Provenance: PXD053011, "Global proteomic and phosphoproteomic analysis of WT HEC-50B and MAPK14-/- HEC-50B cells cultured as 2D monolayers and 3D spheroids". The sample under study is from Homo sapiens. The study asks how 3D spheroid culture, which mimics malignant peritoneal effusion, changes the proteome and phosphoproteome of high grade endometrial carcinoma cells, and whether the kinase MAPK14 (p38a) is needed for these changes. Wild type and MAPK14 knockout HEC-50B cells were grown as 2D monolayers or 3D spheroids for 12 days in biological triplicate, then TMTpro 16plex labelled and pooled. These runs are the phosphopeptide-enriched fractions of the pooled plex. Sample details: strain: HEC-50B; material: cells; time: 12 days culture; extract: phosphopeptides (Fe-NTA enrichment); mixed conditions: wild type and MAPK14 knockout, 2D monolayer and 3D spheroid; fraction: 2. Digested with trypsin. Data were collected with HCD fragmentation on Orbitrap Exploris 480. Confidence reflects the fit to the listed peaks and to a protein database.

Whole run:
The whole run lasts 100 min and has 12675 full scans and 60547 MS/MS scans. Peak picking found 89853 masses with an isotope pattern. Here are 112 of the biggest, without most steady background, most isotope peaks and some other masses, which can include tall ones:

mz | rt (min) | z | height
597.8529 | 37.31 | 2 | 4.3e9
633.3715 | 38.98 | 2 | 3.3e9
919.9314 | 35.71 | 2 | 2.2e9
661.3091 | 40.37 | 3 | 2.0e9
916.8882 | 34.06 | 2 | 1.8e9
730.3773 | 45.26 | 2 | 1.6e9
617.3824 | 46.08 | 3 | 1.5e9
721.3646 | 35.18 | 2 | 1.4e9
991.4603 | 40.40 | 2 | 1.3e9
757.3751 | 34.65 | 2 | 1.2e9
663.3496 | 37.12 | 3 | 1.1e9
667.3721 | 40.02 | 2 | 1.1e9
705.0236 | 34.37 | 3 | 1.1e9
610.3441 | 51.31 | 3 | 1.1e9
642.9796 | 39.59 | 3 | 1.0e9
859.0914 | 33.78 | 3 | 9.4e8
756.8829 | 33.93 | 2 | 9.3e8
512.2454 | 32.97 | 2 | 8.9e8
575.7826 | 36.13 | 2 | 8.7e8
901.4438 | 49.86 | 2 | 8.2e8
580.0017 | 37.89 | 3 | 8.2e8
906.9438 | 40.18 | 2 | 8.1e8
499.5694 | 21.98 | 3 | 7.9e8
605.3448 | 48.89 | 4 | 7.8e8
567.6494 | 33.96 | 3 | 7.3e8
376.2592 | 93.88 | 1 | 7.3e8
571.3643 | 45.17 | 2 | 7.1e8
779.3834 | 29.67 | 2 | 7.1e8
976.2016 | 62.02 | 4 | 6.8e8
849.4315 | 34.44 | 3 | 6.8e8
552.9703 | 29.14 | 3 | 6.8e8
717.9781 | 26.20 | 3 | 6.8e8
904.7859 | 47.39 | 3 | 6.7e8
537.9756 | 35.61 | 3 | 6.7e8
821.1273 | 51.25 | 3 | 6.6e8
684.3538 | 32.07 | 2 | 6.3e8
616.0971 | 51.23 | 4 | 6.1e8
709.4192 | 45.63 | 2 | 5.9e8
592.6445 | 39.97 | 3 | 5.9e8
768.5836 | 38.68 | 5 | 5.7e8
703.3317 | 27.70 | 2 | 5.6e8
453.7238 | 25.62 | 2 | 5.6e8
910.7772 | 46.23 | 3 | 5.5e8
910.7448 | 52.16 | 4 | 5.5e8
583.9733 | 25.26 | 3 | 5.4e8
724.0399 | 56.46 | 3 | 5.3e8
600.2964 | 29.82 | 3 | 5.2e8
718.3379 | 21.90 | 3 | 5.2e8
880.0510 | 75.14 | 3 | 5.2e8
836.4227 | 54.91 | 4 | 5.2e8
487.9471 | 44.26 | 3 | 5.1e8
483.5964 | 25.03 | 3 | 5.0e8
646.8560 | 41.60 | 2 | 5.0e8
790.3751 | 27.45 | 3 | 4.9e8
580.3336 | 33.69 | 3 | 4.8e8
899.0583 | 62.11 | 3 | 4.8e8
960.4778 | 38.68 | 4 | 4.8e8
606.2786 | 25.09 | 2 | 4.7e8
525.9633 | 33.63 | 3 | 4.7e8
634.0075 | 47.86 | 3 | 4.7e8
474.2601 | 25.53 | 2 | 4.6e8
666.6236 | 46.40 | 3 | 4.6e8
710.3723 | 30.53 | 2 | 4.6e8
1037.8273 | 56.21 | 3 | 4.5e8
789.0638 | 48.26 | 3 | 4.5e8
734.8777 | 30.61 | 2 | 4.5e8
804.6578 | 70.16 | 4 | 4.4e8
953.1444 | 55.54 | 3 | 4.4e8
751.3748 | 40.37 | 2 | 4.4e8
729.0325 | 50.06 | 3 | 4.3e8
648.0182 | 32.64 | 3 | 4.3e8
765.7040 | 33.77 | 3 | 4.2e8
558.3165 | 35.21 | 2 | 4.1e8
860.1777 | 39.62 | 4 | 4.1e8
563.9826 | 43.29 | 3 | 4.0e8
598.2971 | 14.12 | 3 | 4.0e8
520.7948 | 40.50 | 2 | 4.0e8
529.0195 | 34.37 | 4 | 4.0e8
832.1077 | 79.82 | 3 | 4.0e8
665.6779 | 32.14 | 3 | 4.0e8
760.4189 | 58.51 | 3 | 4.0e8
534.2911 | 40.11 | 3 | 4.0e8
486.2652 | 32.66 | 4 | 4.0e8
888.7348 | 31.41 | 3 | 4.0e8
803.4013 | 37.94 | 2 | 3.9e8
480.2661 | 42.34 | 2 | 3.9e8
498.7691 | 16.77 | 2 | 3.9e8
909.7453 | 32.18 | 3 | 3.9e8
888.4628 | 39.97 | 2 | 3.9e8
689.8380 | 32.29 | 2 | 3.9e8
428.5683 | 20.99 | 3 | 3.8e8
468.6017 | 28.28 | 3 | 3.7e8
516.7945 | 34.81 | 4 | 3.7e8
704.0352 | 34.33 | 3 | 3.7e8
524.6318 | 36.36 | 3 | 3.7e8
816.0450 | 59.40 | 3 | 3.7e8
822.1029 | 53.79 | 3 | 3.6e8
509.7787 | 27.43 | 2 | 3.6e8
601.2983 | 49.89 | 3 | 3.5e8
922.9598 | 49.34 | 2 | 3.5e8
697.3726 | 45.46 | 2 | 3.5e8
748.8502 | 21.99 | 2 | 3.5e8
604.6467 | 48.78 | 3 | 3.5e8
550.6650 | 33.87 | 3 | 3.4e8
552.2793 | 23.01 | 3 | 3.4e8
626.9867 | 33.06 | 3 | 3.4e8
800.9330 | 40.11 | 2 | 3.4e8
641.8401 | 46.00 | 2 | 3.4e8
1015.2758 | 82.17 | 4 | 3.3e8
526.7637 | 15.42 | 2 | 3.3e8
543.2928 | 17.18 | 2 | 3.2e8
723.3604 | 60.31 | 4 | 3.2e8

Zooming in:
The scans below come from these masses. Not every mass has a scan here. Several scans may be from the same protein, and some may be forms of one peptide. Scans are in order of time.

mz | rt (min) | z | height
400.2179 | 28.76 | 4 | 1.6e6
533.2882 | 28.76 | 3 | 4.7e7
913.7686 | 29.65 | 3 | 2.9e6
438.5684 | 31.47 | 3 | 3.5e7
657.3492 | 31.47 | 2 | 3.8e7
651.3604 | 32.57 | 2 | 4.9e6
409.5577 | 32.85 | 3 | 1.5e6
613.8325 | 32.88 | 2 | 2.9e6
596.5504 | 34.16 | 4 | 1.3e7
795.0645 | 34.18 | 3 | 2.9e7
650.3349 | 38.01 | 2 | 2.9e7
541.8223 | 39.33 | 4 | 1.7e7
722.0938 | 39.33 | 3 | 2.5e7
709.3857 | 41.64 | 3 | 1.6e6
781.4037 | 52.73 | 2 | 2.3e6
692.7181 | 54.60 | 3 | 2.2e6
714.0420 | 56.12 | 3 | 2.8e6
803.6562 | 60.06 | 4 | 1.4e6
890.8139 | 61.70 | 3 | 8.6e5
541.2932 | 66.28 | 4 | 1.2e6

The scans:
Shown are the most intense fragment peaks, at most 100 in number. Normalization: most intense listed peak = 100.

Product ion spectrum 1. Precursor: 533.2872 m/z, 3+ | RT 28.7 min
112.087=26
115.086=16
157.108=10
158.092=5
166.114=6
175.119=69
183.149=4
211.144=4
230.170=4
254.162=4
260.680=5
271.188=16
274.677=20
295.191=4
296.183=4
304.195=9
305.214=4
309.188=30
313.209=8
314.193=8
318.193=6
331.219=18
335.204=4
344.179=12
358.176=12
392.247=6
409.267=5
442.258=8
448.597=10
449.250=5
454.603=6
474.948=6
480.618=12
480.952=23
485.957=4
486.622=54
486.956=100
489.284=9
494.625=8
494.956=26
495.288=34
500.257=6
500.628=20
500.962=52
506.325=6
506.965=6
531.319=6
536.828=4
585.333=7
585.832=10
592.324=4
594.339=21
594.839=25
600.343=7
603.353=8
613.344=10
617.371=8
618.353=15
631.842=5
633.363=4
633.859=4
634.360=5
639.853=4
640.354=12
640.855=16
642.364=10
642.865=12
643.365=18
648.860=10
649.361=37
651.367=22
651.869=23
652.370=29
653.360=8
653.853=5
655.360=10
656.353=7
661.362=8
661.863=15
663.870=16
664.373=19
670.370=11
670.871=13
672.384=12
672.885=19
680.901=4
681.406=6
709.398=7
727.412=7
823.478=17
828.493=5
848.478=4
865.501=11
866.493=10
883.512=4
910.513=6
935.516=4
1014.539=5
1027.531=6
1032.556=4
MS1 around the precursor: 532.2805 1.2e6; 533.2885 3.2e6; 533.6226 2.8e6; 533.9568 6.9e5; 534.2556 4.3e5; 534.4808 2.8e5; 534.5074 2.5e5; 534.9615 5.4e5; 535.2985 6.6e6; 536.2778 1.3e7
Ions assigned: 175.119: y1, 331.219: y2, 166.114: y2++, 883.512: y7, 442.258: y7++, 392.247: b1, 274.677: b2++, 358.176: b3++, 157.108: y1-H2O, 158.092: y1-NH3, 313.209: y2-H2O, 314.193: y2-NH3, 655.360: y5-H2O, 656.353: y5-NH3, 865.501: y7-H2O, 531.319: b2-NH3, 617.371: b3-H3PO4, 309.188: b3-H3PO4++, 585.333: b8-H3PO4++, 500.628: prec-H3PO4+++, 709.398: internal PLLNDR, 112.087: immonium R-NH3, 305.214: whole tag, 585.832: b8-H3PO4++ M+1
Hits:
1. [+304.2071]-SRS[+79.9663]PLLNDRR (0.98)

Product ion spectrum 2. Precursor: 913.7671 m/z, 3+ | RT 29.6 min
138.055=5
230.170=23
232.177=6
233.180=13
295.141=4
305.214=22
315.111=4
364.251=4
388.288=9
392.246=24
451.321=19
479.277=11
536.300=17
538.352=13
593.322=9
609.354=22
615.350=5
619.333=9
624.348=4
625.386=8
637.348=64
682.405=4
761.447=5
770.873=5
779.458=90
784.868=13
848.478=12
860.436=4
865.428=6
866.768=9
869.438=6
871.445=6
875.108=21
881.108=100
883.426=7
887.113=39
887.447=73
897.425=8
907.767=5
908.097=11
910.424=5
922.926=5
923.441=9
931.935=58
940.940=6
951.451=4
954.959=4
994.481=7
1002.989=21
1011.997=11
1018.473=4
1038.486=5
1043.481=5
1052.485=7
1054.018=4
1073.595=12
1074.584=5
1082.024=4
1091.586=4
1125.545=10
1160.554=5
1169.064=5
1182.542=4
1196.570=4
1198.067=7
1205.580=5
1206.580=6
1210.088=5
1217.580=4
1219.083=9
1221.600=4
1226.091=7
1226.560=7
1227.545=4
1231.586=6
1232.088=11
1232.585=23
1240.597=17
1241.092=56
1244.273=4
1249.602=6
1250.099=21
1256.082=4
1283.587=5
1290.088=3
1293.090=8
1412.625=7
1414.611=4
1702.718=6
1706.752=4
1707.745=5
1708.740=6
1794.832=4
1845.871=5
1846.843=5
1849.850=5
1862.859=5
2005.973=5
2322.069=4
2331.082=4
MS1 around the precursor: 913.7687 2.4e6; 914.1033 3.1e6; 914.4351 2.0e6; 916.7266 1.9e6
Ions assigned: 451.321: y1, 538.352: y2, 625.386: y3, 682.405: y4, 779.458: y5, 392.246: b1, 479.277: b2, 536.300: b3, 637.348: b4, 951.451: b7, 1038.486: b8, 1182.542: b10, 1283.587: b11, 1412.625: b12, 784.868: b13++, 897.425: b15++, 761.447: y5-H2O, 848.478: y6-H3PO4, 1073.595: y8-H3PO4, 615.350: y9-H3PO4++, 770.873: y11-NH3++, 1002.989: y17-H3PO4++, 1082.024: y19-H3PO4++, 1125.545: y20-H3PO4++, 619.333: b4-H2O, 1862.859: b16-H3PO4, 931.935: b16-H3PO4++, 1052.485: b19-H3PO4++, 364.251: a1, 609.354: a4, 881.108: prec-H3PO4+++, 907.767: prec-H2O+++, 908.097: prec-NH3+++, 315.111: internal PGC[+57.0215], 305.214: whole tag
Hits:
1. [+304.2071]-SSGTPGC[+57.0215]SSGTERPQS[+79.9663]PGSSK[+304.2071] (0.99)

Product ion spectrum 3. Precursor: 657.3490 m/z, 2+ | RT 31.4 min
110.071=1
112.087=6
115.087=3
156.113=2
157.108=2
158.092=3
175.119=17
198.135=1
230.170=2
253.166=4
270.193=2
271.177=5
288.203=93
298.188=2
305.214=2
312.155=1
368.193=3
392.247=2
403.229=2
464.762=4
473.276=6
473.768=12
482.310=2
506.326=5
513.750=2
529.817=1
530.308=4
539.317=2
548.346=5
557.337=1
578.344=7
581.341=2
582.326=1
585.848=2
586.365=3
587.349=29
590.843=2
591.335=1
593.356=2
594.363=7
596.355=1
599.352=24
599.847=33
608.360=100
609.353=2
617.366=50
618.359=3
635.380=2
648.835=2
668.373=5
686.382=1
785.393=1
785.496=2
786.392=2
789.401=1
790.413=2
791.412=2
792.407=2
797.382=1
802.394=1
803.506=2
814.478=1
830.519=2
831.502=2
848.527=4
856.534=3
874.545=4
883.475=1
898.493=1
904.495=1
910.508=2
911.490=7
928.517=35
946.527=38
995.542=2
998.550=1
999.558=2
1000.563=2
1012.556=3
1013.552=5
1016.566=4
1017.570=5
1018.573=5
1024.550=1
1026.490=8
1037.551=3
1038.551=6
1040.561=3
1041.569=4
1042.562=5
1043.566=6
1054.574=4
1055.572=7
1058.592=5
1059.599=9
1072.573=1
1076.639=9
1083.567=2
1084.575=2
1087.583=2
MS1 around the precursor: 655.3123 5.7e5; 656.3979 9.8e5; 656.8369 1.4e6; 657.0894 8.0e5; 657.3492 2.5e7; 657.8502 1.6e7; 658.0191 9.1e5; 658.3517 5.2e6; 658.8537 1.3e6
Ions assigned: 175.119: y1, 288.203: y2, 403.229: y3, 599.352: y5, 392.247: b1, 548.346: b2, 1026.490: b6, 513.750: b6++, 157.108: y1-H2O, 158.092: y1-NH3, 270.193: y2-H2O, 271.177: y2-NH3, 581.341: y5-H2O, 582.326: y5-NH3, 668.373: y6-H3PO4, 617.366: b3-H3PO4, 928.517: b6-H3PO4, 464.762: b6-H3PO4++, 608.360: prec-H3PO4++, 648.835: prec-NH3++, 312.155: internal PVD, 112.087: immonium R-NH3, 305.214: whole tag
Hits:
1. [+304.2071]-SRS[+79.9663]PVDLR (0.99)

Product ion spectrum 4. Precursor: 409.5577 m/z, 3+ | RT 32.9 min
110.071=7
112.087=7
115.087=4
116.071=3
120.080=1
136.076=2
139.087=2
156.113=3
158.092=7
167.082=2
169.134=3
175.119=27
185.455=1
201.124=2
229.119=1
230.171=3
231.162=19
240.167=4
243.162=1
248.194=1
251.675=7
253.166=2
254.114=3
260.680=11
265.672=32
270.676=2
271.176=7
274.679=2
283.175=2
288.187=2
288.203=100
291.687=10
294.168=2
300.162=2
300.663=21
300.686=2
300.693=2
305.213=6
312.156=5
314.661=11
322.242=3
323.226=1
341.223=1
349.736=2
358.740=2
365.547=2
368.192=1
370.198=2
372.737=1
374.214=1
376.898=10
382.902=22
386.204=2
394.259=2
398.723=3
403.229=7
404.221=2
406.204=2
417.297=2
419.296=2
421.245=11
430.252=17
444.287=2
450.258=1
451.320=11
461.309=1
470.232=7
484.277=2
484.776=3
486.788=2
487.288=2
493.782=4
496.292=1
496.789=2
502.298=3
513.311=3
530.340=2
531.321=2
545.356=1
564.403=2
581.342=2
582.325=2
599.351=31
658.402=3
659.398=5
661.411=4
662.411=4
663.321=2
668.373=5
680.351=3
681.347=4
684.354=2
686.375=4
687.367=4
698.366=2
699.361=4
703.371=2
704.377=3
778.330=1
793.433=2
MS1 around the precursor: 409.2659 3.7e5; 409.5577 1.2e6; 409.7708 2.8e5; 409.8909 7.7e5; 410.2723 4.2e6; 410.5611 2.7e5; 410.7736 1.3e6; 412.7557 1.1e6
Compared with scan 3, the neutral mass is about 87.03 Da lighter. Shared peaks include that scan's y1, y2, y3 and y5. Shifted by that mass, divided by the ion's charge: that scan's b6++ to 470.232 (b5++ here).
Ions assigned: 175.119: y1, 288.203: y2, 403.229: y3, 502.298: y4, 599.351: y5, 231.162: b1++, 314.661: b2++, 470.232: b5++, 158.092: y1-NH3, 271.176: y2-NH3, 386.204: y3-NH3, 581.342: y5-H2O, 582.325: y5-NH3, 668.373: y6-H3PO4, 530.340: b2-H3PO4, 265.672: b2-H3PO4++, 421.245: b5-H3PO4++, 376.898: prec-H3PO4+++, 201.124: internal DL-CO, 229.119: internal DL, 312.156: internal PVD, 112.087: immonium R-NH3, 305.213: whole tag
Hits:
1. [+304.2071]-RS[+79.9663]PVDLR (0.99)

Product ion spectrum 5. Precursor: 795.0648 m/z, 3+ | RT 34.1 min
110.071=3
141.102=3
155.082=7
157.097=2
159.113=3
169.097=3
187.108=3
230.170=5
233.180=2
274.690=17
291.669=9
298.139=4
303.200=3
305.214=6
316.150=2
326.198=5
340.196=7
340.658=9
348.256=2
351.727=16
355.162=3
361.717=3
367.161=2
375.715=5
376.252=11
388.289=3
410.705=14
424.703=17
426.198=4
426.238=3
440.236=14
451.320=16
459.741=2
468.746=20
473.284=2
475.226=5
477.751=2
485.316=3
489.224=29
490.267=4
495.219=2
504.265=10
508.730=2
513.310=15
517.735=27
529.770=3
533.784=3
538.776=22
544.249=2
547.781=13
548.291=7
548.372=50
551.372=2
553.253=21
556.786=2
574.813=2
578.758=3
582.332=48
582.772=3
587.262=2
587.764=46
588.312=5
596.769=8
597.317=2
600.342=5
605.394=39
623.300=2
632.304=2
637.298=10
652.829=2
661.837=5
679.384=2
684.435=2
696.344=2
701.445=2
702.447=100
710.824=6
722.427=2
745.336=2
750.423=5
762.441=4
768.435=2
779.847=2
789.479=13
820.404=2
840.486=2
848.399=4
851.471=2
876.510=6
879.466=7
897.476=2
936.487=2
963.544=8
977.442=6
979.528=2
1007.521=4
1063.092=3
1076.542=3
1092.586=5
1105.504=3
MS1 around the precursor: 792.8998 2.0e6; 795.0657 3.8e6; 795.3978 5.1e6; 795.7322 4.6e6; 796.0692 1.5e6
Ions assigned: 451.320: y1, 548.372: y2, 274.690: y2++, 605.394: y3, 303.200: y3++, 702.447: y4, 351.727: y4++, 789.479: y5, 876.510: y6, 963.544: y7, 1092.586: y8, 376.252: b1, 513.310: b2, 340.658: b3++, 848.399: b5, 424.703: b5++, 977.442: b6, 489.224: b6++, 517.735: b7++, 1105.504: b8, 553.253: b8++, 596.769: b9++, 710.824: b11++, 684.435: y4-H2O, 582.332: b3-H3PO4, 291.669: b3-H3PO4++, 679.384: b4-H3PO4, 340.196: b4-H3PO4++, 750.423: b5-H3PO4, 375.715: b5-H3PO4++, 879.466: b6-H3PO4, 440.236: b6-H3PO4++, 936.487: b7-H3PO4, 468.746: b7-H3PO4++, 508.730: b7-H2O++, 1007.521: b8-H3PO4, 504.265: b8-H3PO4++, 544.249: b8-H2O++, 547.781: b9-H3PO4++, 587.764: b9-H2O++, 597.317: b10-H3PO4++, 637.298: b10-H2O++, 661.837: b11-H3PO4++, 745.336: b12-H2O++, 348.256: a1, 485.316: a2, 820.404: a5, 141.102: internal PA-CO, 155.082: internal PG, 159.113: internal SV-CO, 169.097: internal PA, 187.108: internal SV, 298.139: internal PAE, 316.150: internal SVE, 355.162: internal PAEG, 426.198: internal PAEGA, 110.071: immonium H, 305.214: whole tag
Hits:
1. [+304.2071]-AHS[+79.9663]PAEGASVESSSPGPK[+304.2071] (0.99)

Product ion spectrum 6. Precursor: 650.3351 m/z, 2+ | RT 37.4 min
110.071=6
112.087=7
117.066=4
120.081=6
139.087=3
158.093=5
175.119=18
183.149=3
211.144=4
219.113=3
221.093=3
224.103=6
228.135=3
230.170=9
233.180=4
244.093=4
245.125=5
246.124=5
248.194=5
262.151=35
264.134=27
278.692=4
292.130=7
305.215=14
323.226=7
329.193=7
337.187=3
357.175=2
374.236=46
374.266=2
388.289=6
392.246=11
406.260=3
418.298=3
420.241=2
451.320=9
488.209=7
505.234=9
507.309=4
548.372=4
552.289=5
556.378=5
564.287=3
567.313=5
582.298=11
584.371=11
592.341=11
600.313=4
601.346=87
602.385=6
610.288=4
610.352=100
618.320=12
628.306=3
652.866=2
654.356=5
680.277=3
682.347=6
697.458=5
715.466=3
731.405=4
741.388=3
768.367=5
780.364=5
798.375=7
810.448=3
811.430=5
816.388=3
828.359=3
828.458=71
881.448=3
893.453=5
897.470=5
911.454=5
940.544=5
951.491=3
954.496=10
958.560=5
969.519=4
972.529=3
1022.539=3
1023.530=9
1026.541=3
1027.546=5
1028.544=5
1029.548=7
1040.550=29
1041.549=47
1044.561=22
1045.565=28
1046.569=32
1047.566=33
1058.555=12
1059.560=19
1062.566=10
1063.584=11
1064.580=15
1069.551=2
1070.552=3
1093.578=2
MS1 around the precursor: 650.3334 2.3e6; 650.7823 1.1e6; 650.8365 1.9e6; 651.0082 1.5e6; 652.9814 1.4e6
Ions assigned: 175.119: y1, 262.151: y2, 505.234: y4, 618.320: y5, 731.405: y6, 828.458: y7, 682.347: b3, 158.093: y1-NH3, 245.125: y2-NH3, 488.209: y4-NH3, 600.313: y5-H2O, 810.448: y7-H2O, 811.430: y7-NH3, 584.371: b3-H3PO4, 697.458: b4-H3PO4, 940.544: b6-H3PO4, 654.356: a3, 601.346: prec-H3PO4++, 357.175: internal INE, 567.313: internal PIINE, 112.087: immonium R-NH3, 305.215: whole tag
Hits:
1. [+304.2071]-S[+79.9663]PIINESR (0.99)

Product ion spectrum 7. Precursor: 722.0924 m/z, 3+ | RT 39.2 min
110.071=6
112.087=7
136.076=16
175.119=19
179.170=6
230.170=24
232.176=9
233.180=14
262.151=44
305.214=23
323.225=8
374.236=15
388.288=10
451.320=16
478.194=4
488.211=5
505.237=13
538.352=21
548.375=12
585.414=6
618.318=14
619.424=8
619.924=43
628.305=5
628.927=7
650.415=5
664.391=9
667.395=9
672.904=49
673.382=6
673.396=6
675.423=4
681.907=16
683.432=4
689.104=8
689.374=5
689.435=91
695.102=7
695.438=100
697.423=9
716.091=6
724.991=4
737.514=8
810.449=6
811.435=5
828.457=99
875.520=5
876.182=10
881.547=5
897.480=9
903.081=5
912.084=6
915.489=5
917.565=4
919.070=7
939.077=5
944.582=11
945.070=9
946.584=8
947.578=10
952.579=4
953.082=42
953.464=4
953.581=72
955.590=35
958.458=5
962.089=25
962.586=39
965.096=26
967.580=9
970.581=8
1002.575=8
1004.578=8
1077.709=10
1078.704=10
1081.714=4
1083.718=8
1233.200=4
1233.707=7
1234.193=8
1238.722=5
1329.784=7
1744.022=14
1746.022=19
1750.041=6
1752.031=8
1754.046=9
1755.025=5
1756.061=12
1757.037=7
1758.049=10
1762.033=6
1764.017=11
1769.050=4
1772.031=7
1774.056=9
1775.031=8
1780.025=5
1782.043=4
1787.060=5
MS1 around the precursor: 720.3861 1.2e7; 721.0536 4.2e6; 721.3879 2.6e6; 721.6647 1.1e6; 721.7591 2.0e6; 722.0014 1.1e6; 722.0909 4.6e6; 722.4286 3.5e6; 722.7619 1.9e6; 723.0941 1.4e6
Relative to scan 6, this peptide measures about 864.60 Da heavier. Shared peaks include that scan's y1, y2, y4, y5 and y7.
Ions assigned: 175.119: y1, 262.151: y2, 505.237: y4, 618.318: y5, 828.457: y7, 737.514: b1, 585.414: b2++, 488.211: y4-NH3, 810.449: y7-H2O, 811.435: y7-NH3, 897.480: y8-H3PO4, 1329.784: y9-H3PO4, 619.924: b3-H3PO4++, 724.991: b5-H3PO4++, 1756.061: b7-H2O, 1757.037: b7-NH3, 903.081: b8-H3PO4++, 946.584: b9-H3PO4++, 689.435: prec-H3PO4+++, 716.091: prec-H2O+++, 112.087: immonium R-NH3, 305.214: whole tag, 1758.049: b7-NH3 M+1
Hits:
1. [+304.2071]-K[+304.2071]K[+304.2071]S[+79.9663]PIINESR (0.99)

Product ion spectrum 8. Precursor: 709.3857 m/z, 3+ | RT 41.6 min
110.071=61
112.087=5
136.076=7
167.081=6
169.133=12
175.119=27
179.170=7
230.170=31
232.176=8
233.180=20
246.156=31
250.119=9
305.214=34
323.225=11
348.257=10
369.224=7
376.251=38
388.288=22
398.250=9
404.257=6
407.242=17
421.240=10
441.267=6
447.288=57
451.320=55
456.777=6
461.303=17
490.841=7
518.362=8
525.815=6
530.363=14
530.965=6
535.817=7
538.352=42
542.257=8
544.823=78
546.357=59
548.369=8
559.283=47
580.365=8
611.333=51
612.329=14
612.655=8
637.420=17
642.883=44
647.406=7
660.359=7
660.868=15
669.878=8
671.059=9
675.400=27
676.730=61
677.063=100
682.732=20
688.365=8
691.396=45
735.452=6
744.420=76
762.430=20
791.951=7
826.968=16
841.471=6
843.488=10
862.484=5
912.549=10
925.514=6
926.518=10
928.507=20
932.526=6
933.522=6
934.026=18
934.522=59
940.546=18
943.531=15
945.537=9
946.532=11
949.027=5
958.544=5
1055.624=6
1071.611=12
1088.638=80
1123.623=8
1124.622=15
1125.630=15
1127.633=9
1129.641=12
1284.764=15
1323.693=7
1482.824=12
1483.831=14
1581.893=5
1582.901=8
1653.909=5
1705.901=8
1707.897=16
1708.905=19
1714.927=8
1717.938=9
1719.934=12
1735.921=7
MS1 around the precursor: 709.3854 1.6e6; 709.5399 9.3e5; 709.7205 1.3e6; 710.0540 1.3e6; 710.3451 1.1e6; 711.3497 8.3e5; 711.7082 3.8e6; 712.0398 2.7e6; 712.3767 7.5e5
Ions assigned: 175.119: y1, 246.156: y2, 559.283: y5, 1088.638: y7, 544.823: y7++, 1284.764: y9, 642.883: y9++, 376.251: b1, 447.288: b2, 546.357: b3, 675.400: b4, 542.257: y5-NH3, 1071.611: y7-NH3, 535.817: y7-H2O++, 1482.824: y11-H3PO4, 1581.893: y12-H3PO4, 826.968: y13-H3PO4++, 744.420: b5-H3PO4, 841.471: b6-H3PO4, 940.546: b7-H3PO4, 735.452: b9-H3PO4++, 348.257: a1, 518.362: a3, 647.406: a4, 676.730: prec-H3PO4+++, 843.488: internal PK[+304.2071]PSE, 112.087: immonium R-NH3, 305.214: whole tag, 677.063: prec-H3PO4+++ M+1, 1483.831: y11-H3PO4 M+1, 1582.901: y12-H3PO4 M+1
Hits:
1. [+304.2071]-AAVES[+79.9663]PVPK[+304.2071]PSEAR (0.99)

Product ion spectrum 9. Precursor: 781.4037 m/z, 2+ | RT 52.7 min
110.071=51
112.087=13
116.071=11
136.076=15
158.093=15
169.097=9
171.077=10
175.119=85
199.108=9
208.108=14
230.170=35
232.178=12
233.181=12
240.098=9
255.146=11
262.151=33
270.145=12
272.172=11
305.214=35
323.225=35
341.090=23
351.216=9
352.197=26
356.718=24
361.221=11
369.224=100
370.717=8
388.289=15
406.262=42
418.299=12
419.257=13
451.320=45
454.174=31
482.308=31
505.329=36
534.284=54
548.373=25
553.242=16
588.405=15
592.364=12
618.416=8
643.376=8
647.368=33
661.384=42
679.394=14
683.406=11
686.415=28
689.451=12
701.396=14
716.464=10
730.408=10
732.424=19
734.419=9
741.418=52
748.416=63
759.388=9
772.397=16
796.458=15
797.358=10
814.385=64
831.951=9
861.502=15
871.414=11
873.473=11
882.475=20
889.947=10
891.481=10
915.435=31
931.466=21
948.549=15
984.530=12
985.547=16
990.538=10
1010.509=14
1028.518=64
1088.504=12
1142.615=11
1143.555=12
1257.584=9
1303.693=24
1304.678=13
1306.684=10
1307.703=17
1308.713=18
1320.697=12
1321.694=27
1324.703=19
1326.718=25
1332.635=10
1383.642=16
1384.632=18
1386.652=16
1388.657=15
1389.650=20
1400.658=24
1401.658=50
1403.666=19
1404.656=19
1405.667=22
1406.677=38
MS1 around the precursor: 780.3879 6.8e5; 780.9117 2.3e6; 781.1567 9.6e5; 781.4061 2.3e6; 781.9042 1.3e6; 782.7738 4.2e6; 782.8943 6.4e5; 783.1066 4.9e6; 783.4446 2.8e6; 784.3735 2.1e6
Ions assigned: 175.119: y1, 262.151: y2, 361.221: y3, 814.385: y6, 915.435: y7, 1028.518: y8, 1143.555: y9, 419.257: b1, 534.284: b2, 647.368: b3, 748.416: b4, 1088.504: b6, 158.093: y1-NH3, 797.358: y6-NH3, 1010.509: y8-H2O, 730.408: b4-H2O, 772.397: prec-H2O++, 454.174: internal PY[+79.9663]L, 553.242: internal PY[+79.9663]LV, 112.087: immonium R-NH3, 136.076: immonium Y, 305.214: whole tag
Hits:
1. [+304.2071]-NDITPY[+79.9663]LVSR (0.99)

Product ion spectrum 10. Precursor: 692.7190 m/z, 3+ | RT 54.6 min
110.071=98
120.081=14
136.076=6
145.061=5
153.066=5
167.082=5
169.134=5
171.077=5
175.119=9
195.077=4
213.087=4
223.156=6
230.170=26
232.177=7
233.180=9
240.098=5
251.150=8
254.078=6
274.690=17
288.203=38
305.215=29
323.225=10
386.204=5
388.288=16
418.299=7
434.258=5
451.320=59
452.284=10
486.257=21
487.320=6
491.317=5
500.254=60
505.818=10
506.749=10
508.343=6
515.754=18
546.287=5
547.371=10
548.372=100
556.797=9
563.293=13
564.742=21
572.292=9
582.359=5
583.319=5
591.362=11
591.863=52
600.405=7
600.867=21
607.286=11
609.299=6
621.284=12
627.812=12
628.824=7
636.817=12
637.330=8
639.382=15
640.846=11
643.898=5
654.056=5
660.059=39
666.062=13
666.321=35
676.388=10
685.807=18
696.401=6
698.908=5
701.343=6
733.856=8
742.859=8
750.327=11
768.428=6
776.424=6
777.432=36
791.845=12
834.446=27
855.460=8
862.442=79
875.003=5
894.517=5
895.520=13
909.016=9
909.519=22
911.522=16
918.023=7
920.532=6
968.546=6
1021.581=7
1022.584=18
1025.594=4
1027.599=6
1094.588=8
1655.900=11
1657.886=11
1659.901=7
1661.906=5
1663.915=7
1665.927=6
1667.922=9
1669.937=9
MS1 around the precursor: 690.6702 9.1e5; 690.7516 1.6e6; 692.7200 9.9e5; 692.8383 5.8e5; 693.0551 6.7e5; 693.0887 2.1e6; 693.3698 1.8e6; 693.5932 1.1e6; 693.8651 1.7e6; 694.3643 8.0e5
Ions assigned: 451.320: y1, 582.359: y2, 639.382: y3, 768.428: y4, 855.460: y5, 968.546: y6, 452.284: b1, 1094.588: y8-H3PO4, 505.818: b4-H3PO4++, 546.287: b4-NH3++, 698.908: b8-H3PO4++, 660.059: prec-H3PO4+++, 120.081: immonium F, 305.215: whole tag
Hits:
1. [+304.2071]-FK[+304.2071]GS[+79.9663]LSEGMK[+304.2071] (0.90)

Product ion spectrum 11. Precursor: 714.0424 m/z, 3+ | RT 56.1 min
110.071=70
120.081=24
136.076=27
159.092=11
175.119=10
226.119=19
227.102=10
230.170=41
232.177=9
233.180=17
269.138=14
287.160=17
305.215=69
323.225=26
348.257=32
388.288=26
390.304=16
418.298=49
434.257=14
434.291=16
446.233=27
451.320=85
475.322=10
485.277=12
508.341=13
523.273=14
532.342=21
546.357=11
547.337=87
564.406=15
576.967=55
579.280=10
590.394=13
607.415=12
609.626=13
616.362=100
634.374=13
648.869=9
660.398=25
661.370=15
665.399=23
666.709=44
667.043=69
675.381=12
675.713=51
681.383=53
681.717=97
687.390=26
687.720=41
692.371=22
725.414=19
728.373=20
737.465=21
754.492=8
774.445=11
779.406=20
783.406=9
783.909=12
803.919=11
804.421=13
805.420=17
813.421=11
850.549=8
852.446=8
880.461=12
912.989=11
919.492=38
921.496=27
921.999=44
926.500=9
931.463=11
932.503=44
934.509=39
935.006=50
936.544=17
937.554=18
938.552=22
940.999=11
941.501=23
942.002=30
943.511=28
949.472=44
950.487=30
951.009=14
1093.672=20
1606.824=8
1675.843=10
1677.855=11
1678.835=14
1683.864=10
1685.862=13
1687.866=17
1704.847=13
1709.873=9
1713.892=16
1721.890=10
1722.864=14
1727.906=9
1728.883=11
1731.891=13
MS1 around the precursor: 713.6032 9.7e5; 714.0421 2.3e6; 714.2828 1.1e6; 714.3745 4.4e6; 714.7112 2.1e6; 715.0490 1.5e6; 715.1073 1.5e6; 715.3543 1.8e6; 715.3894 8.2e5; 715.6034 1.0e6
Ions assigned: 451.320: y1, 607.415: y2, 754.492: y3, 434.291: y4++, 1093.672: y6, 547.337: y6++, 418.298: b1, 532.342: b2, 692.371: b3, 779.406: b4, 880.461: b5, 590.394: y2-NH3, 737.465: y3-NH3, 850.549: y4-NH3, 949.472: b6-H3PO4, 390.304: a1, 681.383: prec-H3PO4+++, 120.081: immonium F, 305.215: whole tag, 681.717: prec-H3PO4+++ M+1
Hits:
1. [+304.2071]-LNC[+57.0215]STS[+79.9663]PEIFRK[+304.2071] (0.95)

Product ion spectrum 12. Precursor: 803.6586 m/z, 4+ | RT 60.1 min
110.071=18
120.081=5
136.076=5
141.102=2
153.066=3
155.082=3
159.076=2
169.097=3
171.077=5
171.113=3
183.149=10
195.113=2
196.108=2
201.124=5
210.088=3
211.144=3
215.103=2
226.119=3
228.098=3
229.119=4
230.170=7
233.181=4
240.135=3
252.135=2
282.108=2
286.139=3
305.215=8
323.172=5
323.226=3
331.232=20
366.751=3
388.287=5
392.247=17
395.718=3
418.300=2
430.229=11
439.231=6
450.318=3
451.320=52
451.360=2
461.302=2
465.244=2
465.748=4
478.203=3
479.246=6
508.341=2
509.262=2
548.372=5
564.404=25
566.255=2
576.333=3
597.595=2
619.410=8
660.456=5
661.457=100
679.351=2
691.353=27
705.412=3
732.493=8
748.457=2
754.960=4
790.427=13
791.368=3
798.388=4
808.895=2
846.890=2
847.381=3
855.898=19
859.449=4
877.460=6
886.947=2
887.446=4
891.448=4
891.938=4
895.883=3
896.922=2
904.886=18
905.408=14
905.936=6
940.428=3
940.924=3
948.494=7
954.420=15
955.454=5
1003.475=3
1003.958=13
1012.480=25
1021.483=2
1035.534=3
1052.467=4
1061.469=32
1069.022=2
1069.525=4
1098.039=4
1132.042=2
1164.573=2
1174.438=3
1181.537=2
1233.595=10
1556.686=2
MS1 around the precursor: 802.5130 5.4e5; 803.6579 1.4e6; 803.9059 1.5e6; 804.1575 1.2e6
Ions assigned: 451.320: y1, 564.404: y2, 661.457: y3, 331.232: y3++, 732.493: y4, 366.751: y4++, 392.247: b1, 576.333: b3, 691.353: b4, 790.427: b5, 877.460: b6, 948.494: b7, 1035.534: b8, 1164.573: b9, 1556.686: b12, 847.381: b13++, 904.886: b14++, 954.420: b15++, 1003.958: b16++, 1061.469: b17++, 859.449: b6-H2O, 1233.595: b10-H3PO4, 798.388: b13-H3PO4++, 855.898: b14-H3PO4++, 895.883: b14-H2O++, 1012.480: b17-H3PO4++, 1052.467: b17-H2O++, 1069.022: b18-H3PO4++, 461.302: a2, 141.102: internal AP-CO, 159.076: internal SA, 169.097: internal AP, 171.113: internal LG, 183.149: internal PL-CO, 201.124: internal DL-CO, 211.144: internal PL, 215.103: internal DV, 226.119: internal PQ, 229.119: internal DL, 286.139: internal DLG, 478.203: internal PQHD, 110.071: immonium H, 305.215: whole tag, 1069.525: b18-H3PO4++ M+1
Hits:
1. [+304.2071]-SPSDVSASES[+79.9663]PQHDVVDLGSTAPLK[+304.2071] (0.98)

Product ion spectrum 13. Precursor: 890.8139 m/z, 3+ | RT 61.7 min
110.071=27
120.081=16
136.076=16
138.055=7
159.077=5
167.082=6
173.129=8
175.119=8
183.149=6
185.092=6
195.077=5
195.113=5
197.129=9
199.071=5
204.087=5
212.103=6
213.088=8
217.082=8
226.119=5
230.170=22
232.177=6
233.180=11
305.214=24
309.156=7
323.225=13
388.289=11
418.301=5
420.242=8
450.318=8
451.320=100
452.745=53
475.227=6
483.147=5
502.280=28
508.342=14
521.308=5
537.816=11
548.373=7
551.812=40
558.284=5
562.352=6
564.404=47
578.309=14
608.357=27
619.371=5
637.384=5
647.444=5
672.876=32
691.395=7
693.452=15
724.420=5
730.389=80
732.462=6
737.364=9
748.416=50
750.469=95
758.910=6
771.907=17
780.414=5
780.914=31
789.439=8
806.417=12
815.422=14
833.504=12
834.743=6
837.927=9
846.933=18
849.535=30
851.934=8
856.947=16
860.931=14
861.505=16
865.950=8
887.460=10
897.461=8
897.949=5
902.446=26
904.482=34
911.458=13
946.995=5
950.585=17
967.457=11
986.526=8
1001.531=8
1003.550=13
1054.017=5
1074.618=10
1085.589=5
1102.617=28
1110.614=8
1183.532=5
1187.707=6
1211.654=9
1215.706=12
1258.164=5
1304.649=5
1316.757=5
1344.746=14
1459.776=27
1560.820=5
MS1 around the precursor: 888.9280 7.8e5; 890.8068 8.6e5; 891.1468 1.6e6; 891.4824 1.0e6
Ions assigned: 451.320: y1, 564.404: y2, 693.452: y3, 750.469: y4, 849.535: y5, 950.585: y6, 1110.614: y7, 1211.654: y8, 420.242: b1, 904.482: b5, 452.745: b5++, 1003.550: b6, 502.280: b6++, 1102.617: b7, 551.812: b7++, 1215.706: b8, 608.357: b8++, 1344.746: b9, 672.876: b9++, 1459.776: b10, 730.389: b10++, 1560.820: b11, 780.914: b11++, 860.931: b12++, 911.458: b13++, 1054.017: b16++, 732.462: y4-H2O, 887.460: b5-NH3, 986.526: b6-NH3, 1085.589: b7-NH3, 771.907: b11-H2O++, 902.446: b13-H2O++, 1074.618: a7, 1187.707: a8, 1316.757: a9, 199.071: internal DT-H2O, 217.082: internal DT, 305.214: whole tag
Hits:
1. [+304.2071]-DRNVDVVLEDTC[+57.0215]TVGEIK[+304.2071] (0.99)

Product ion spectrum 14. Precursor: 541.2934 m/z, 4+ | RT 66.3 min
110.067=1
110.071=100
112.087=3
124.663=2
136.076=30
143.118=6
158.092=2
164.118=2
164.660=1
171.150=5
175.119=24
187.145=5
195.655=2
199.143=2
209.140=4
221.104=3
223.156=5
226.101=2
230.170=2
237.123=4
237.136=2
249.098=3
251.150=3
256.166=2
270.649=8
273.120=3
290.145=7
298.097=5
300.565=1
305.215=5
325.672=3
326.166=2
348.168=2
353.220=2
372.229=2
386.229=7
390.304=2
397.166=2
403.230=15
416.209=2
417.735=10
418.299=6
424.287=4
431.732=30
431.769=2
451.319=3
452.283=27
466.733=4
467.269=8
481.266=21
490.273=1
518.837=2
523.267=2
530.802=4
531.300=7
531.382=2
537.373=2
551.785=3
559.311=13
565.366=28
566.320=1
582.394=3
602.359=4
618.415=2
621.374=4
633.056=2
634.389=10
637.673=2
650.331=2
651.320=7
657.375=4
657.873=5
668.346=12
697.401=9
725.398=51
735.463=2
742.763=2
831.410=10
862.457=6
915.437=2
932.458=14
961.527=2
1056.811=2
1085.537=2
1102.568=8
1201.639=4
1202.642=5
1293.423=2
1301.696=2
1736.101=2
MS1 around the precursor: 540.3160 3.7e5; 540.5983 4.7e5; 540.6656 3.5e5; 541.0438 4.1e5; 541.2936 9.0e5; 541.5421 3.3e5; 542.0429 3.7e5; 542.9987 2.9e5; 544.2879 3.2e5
Ions assigned: 175.119: y1, 290.145: y2, 403.230: y3, 270.649: y4++, 668.346: y5, 831.410: y6, 416.209: y6++, 932.458: y7, 466.733: y7++, 1102.568: y9, 551.785: y9++, 1201.639: y10, 452.283: b1, 565.366: b2, 725.398: b3, 862.457: b4, 431.732: b4++, 961.527: b5, 481.266: b5++, 530.802: b6++, 559.311: b7++, 158.092: y1-NH3, 273.120: y2-NH3, 650.331: y5-H2O, 651.320: y5-NH3, 325.672: y5-H2O++, 326.166: y5-NH3++, 915.437: y7-NH3, 1085.537: y9-NH3, 657.375: b9-H2O++, 424.287: a1, 537.373: a2, 697.401: a3, 171.150: internal VV-CO, 199.143: internal VV, 209.140: internal HV-CO, 223.156: internal HI-CO, 237.136: internal HV, 251.150: internal HI, 256.166: internal VVG, 298.097: internal C[+57.0215]H, 397.166: internal C[+57.0215]HV, 110.071: immonium H, 112.087: immonium R-NH3, 136.076: immonium Y, 305.215: whole tag, 657.873: b9-H2O++ M+1, 1202.642: y10 M+1
Hits:
1. [+304.2071]-FIC[+57.0215]HVVGITYQHIDR (0.99)

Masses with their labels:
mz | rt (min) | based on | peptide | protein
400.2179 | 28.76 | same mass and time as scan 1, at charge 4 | [+304.2071]-SRS[+79.9663]PLLNDRR | PRP4K
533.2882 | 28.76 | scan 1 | [+304.2071]-SRS[+79.9663]PLLNDRR | PRP4K
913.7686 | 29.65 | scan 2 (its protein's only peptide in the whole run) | [+304.2071]-SSGTPGC[+57.0215]SSGTERPQS[+79.9663]PGSSK[+304.2071] | FANCM (rests on one peptide)
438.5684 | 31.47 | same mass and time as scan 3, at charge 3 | [+304.2071]-SRS[+79.9663]PVDLR | PRP4K
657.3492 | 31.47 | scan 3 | [+304.2071]-SRS[+79.9663]PVDLR | PRP4K
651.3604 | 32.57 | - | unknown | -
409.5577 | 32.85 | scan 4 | [+304.2071]-RS[+79.9663]PVDLR | PRP4K
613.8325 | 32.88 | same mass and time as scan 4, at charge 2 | [+304.2071]-RS[+79.9663]PVDLR | PRP4K
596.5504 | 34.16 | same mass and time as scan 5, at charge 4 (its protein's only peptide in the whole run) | [+304.2071]-AHS[+79.9663]PAEGASVESSSPGPK[+304.2071] | FLCN (rests on one peptide)
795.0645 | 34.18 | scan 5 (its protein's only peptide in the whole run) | [+304.2071]-AHS[+79.9663]PAEGASVESSSPGPK[+304.2071] | FLCN (rests on one peptide)
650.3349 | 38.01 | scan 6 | [+304.2071]-S[+79.9663]PIINESR | PRP4K
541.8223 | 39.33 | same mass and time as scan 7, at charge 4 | [+304.2071]-K[+304.2071]K[+304.2071]S[+79.9663]PIINESR | PRP4K
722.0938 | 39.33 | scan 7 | [+304.2071]-K[+304.2071]K[+304.2071]S[+79.9663]PIINESR | PRP4K
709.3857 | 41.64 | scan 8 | [+304.2071]-AAVES[+79.9663]PVPK[+304.2071]PSEAR | TMEM102
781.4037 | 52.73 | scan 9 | [+304.2071]-NDITPY[+79.9663]LVSR | PRP4K
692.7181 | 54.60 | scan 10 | [+304.2071]-FK[+304.2071]GS[+79.9663]LSEGMK[+304.2071] | PRP4K
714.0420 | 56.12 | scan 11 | [+304.2071]-LNC[+57.0215]STS[+79.9663]PEIFRK[+304.2071] | LARP6
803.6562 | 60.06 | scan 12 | [+304.2071]-SPSDVSASES[+79.9663]PQHDVVDLGSTAPLK[+304.2071] | TMEM102
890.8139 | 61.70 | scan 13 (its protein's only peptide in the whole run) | [+304.2071]-DRNVDVVLEDTC[+57.0215]TVGEIK[+304.2071] | FAF1 (rests on one peptide)
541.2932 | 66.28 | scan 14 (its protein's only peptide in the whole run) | [+304.2071]-FIC[+57.0215]HVVGITYQHIDR | EIF3K (rests on one peptide)

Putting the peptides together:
- Scans 1, 3, 4, 6, 7, 9 and 10: 7 peptides of Serine/threonine-protein kinase PRP4 homolog (PRP4K, Q13523). These scans cover residues 275-284, 292-299, 366-375, 504-513 and 844-853 of its 1007 residues.
- Scans 8 and 12: 2 peptides of Transmembrane protein 102 (TMEM102, Q8N9M5). These scans cover residues 209-233 and 242-255 of its 508 residues.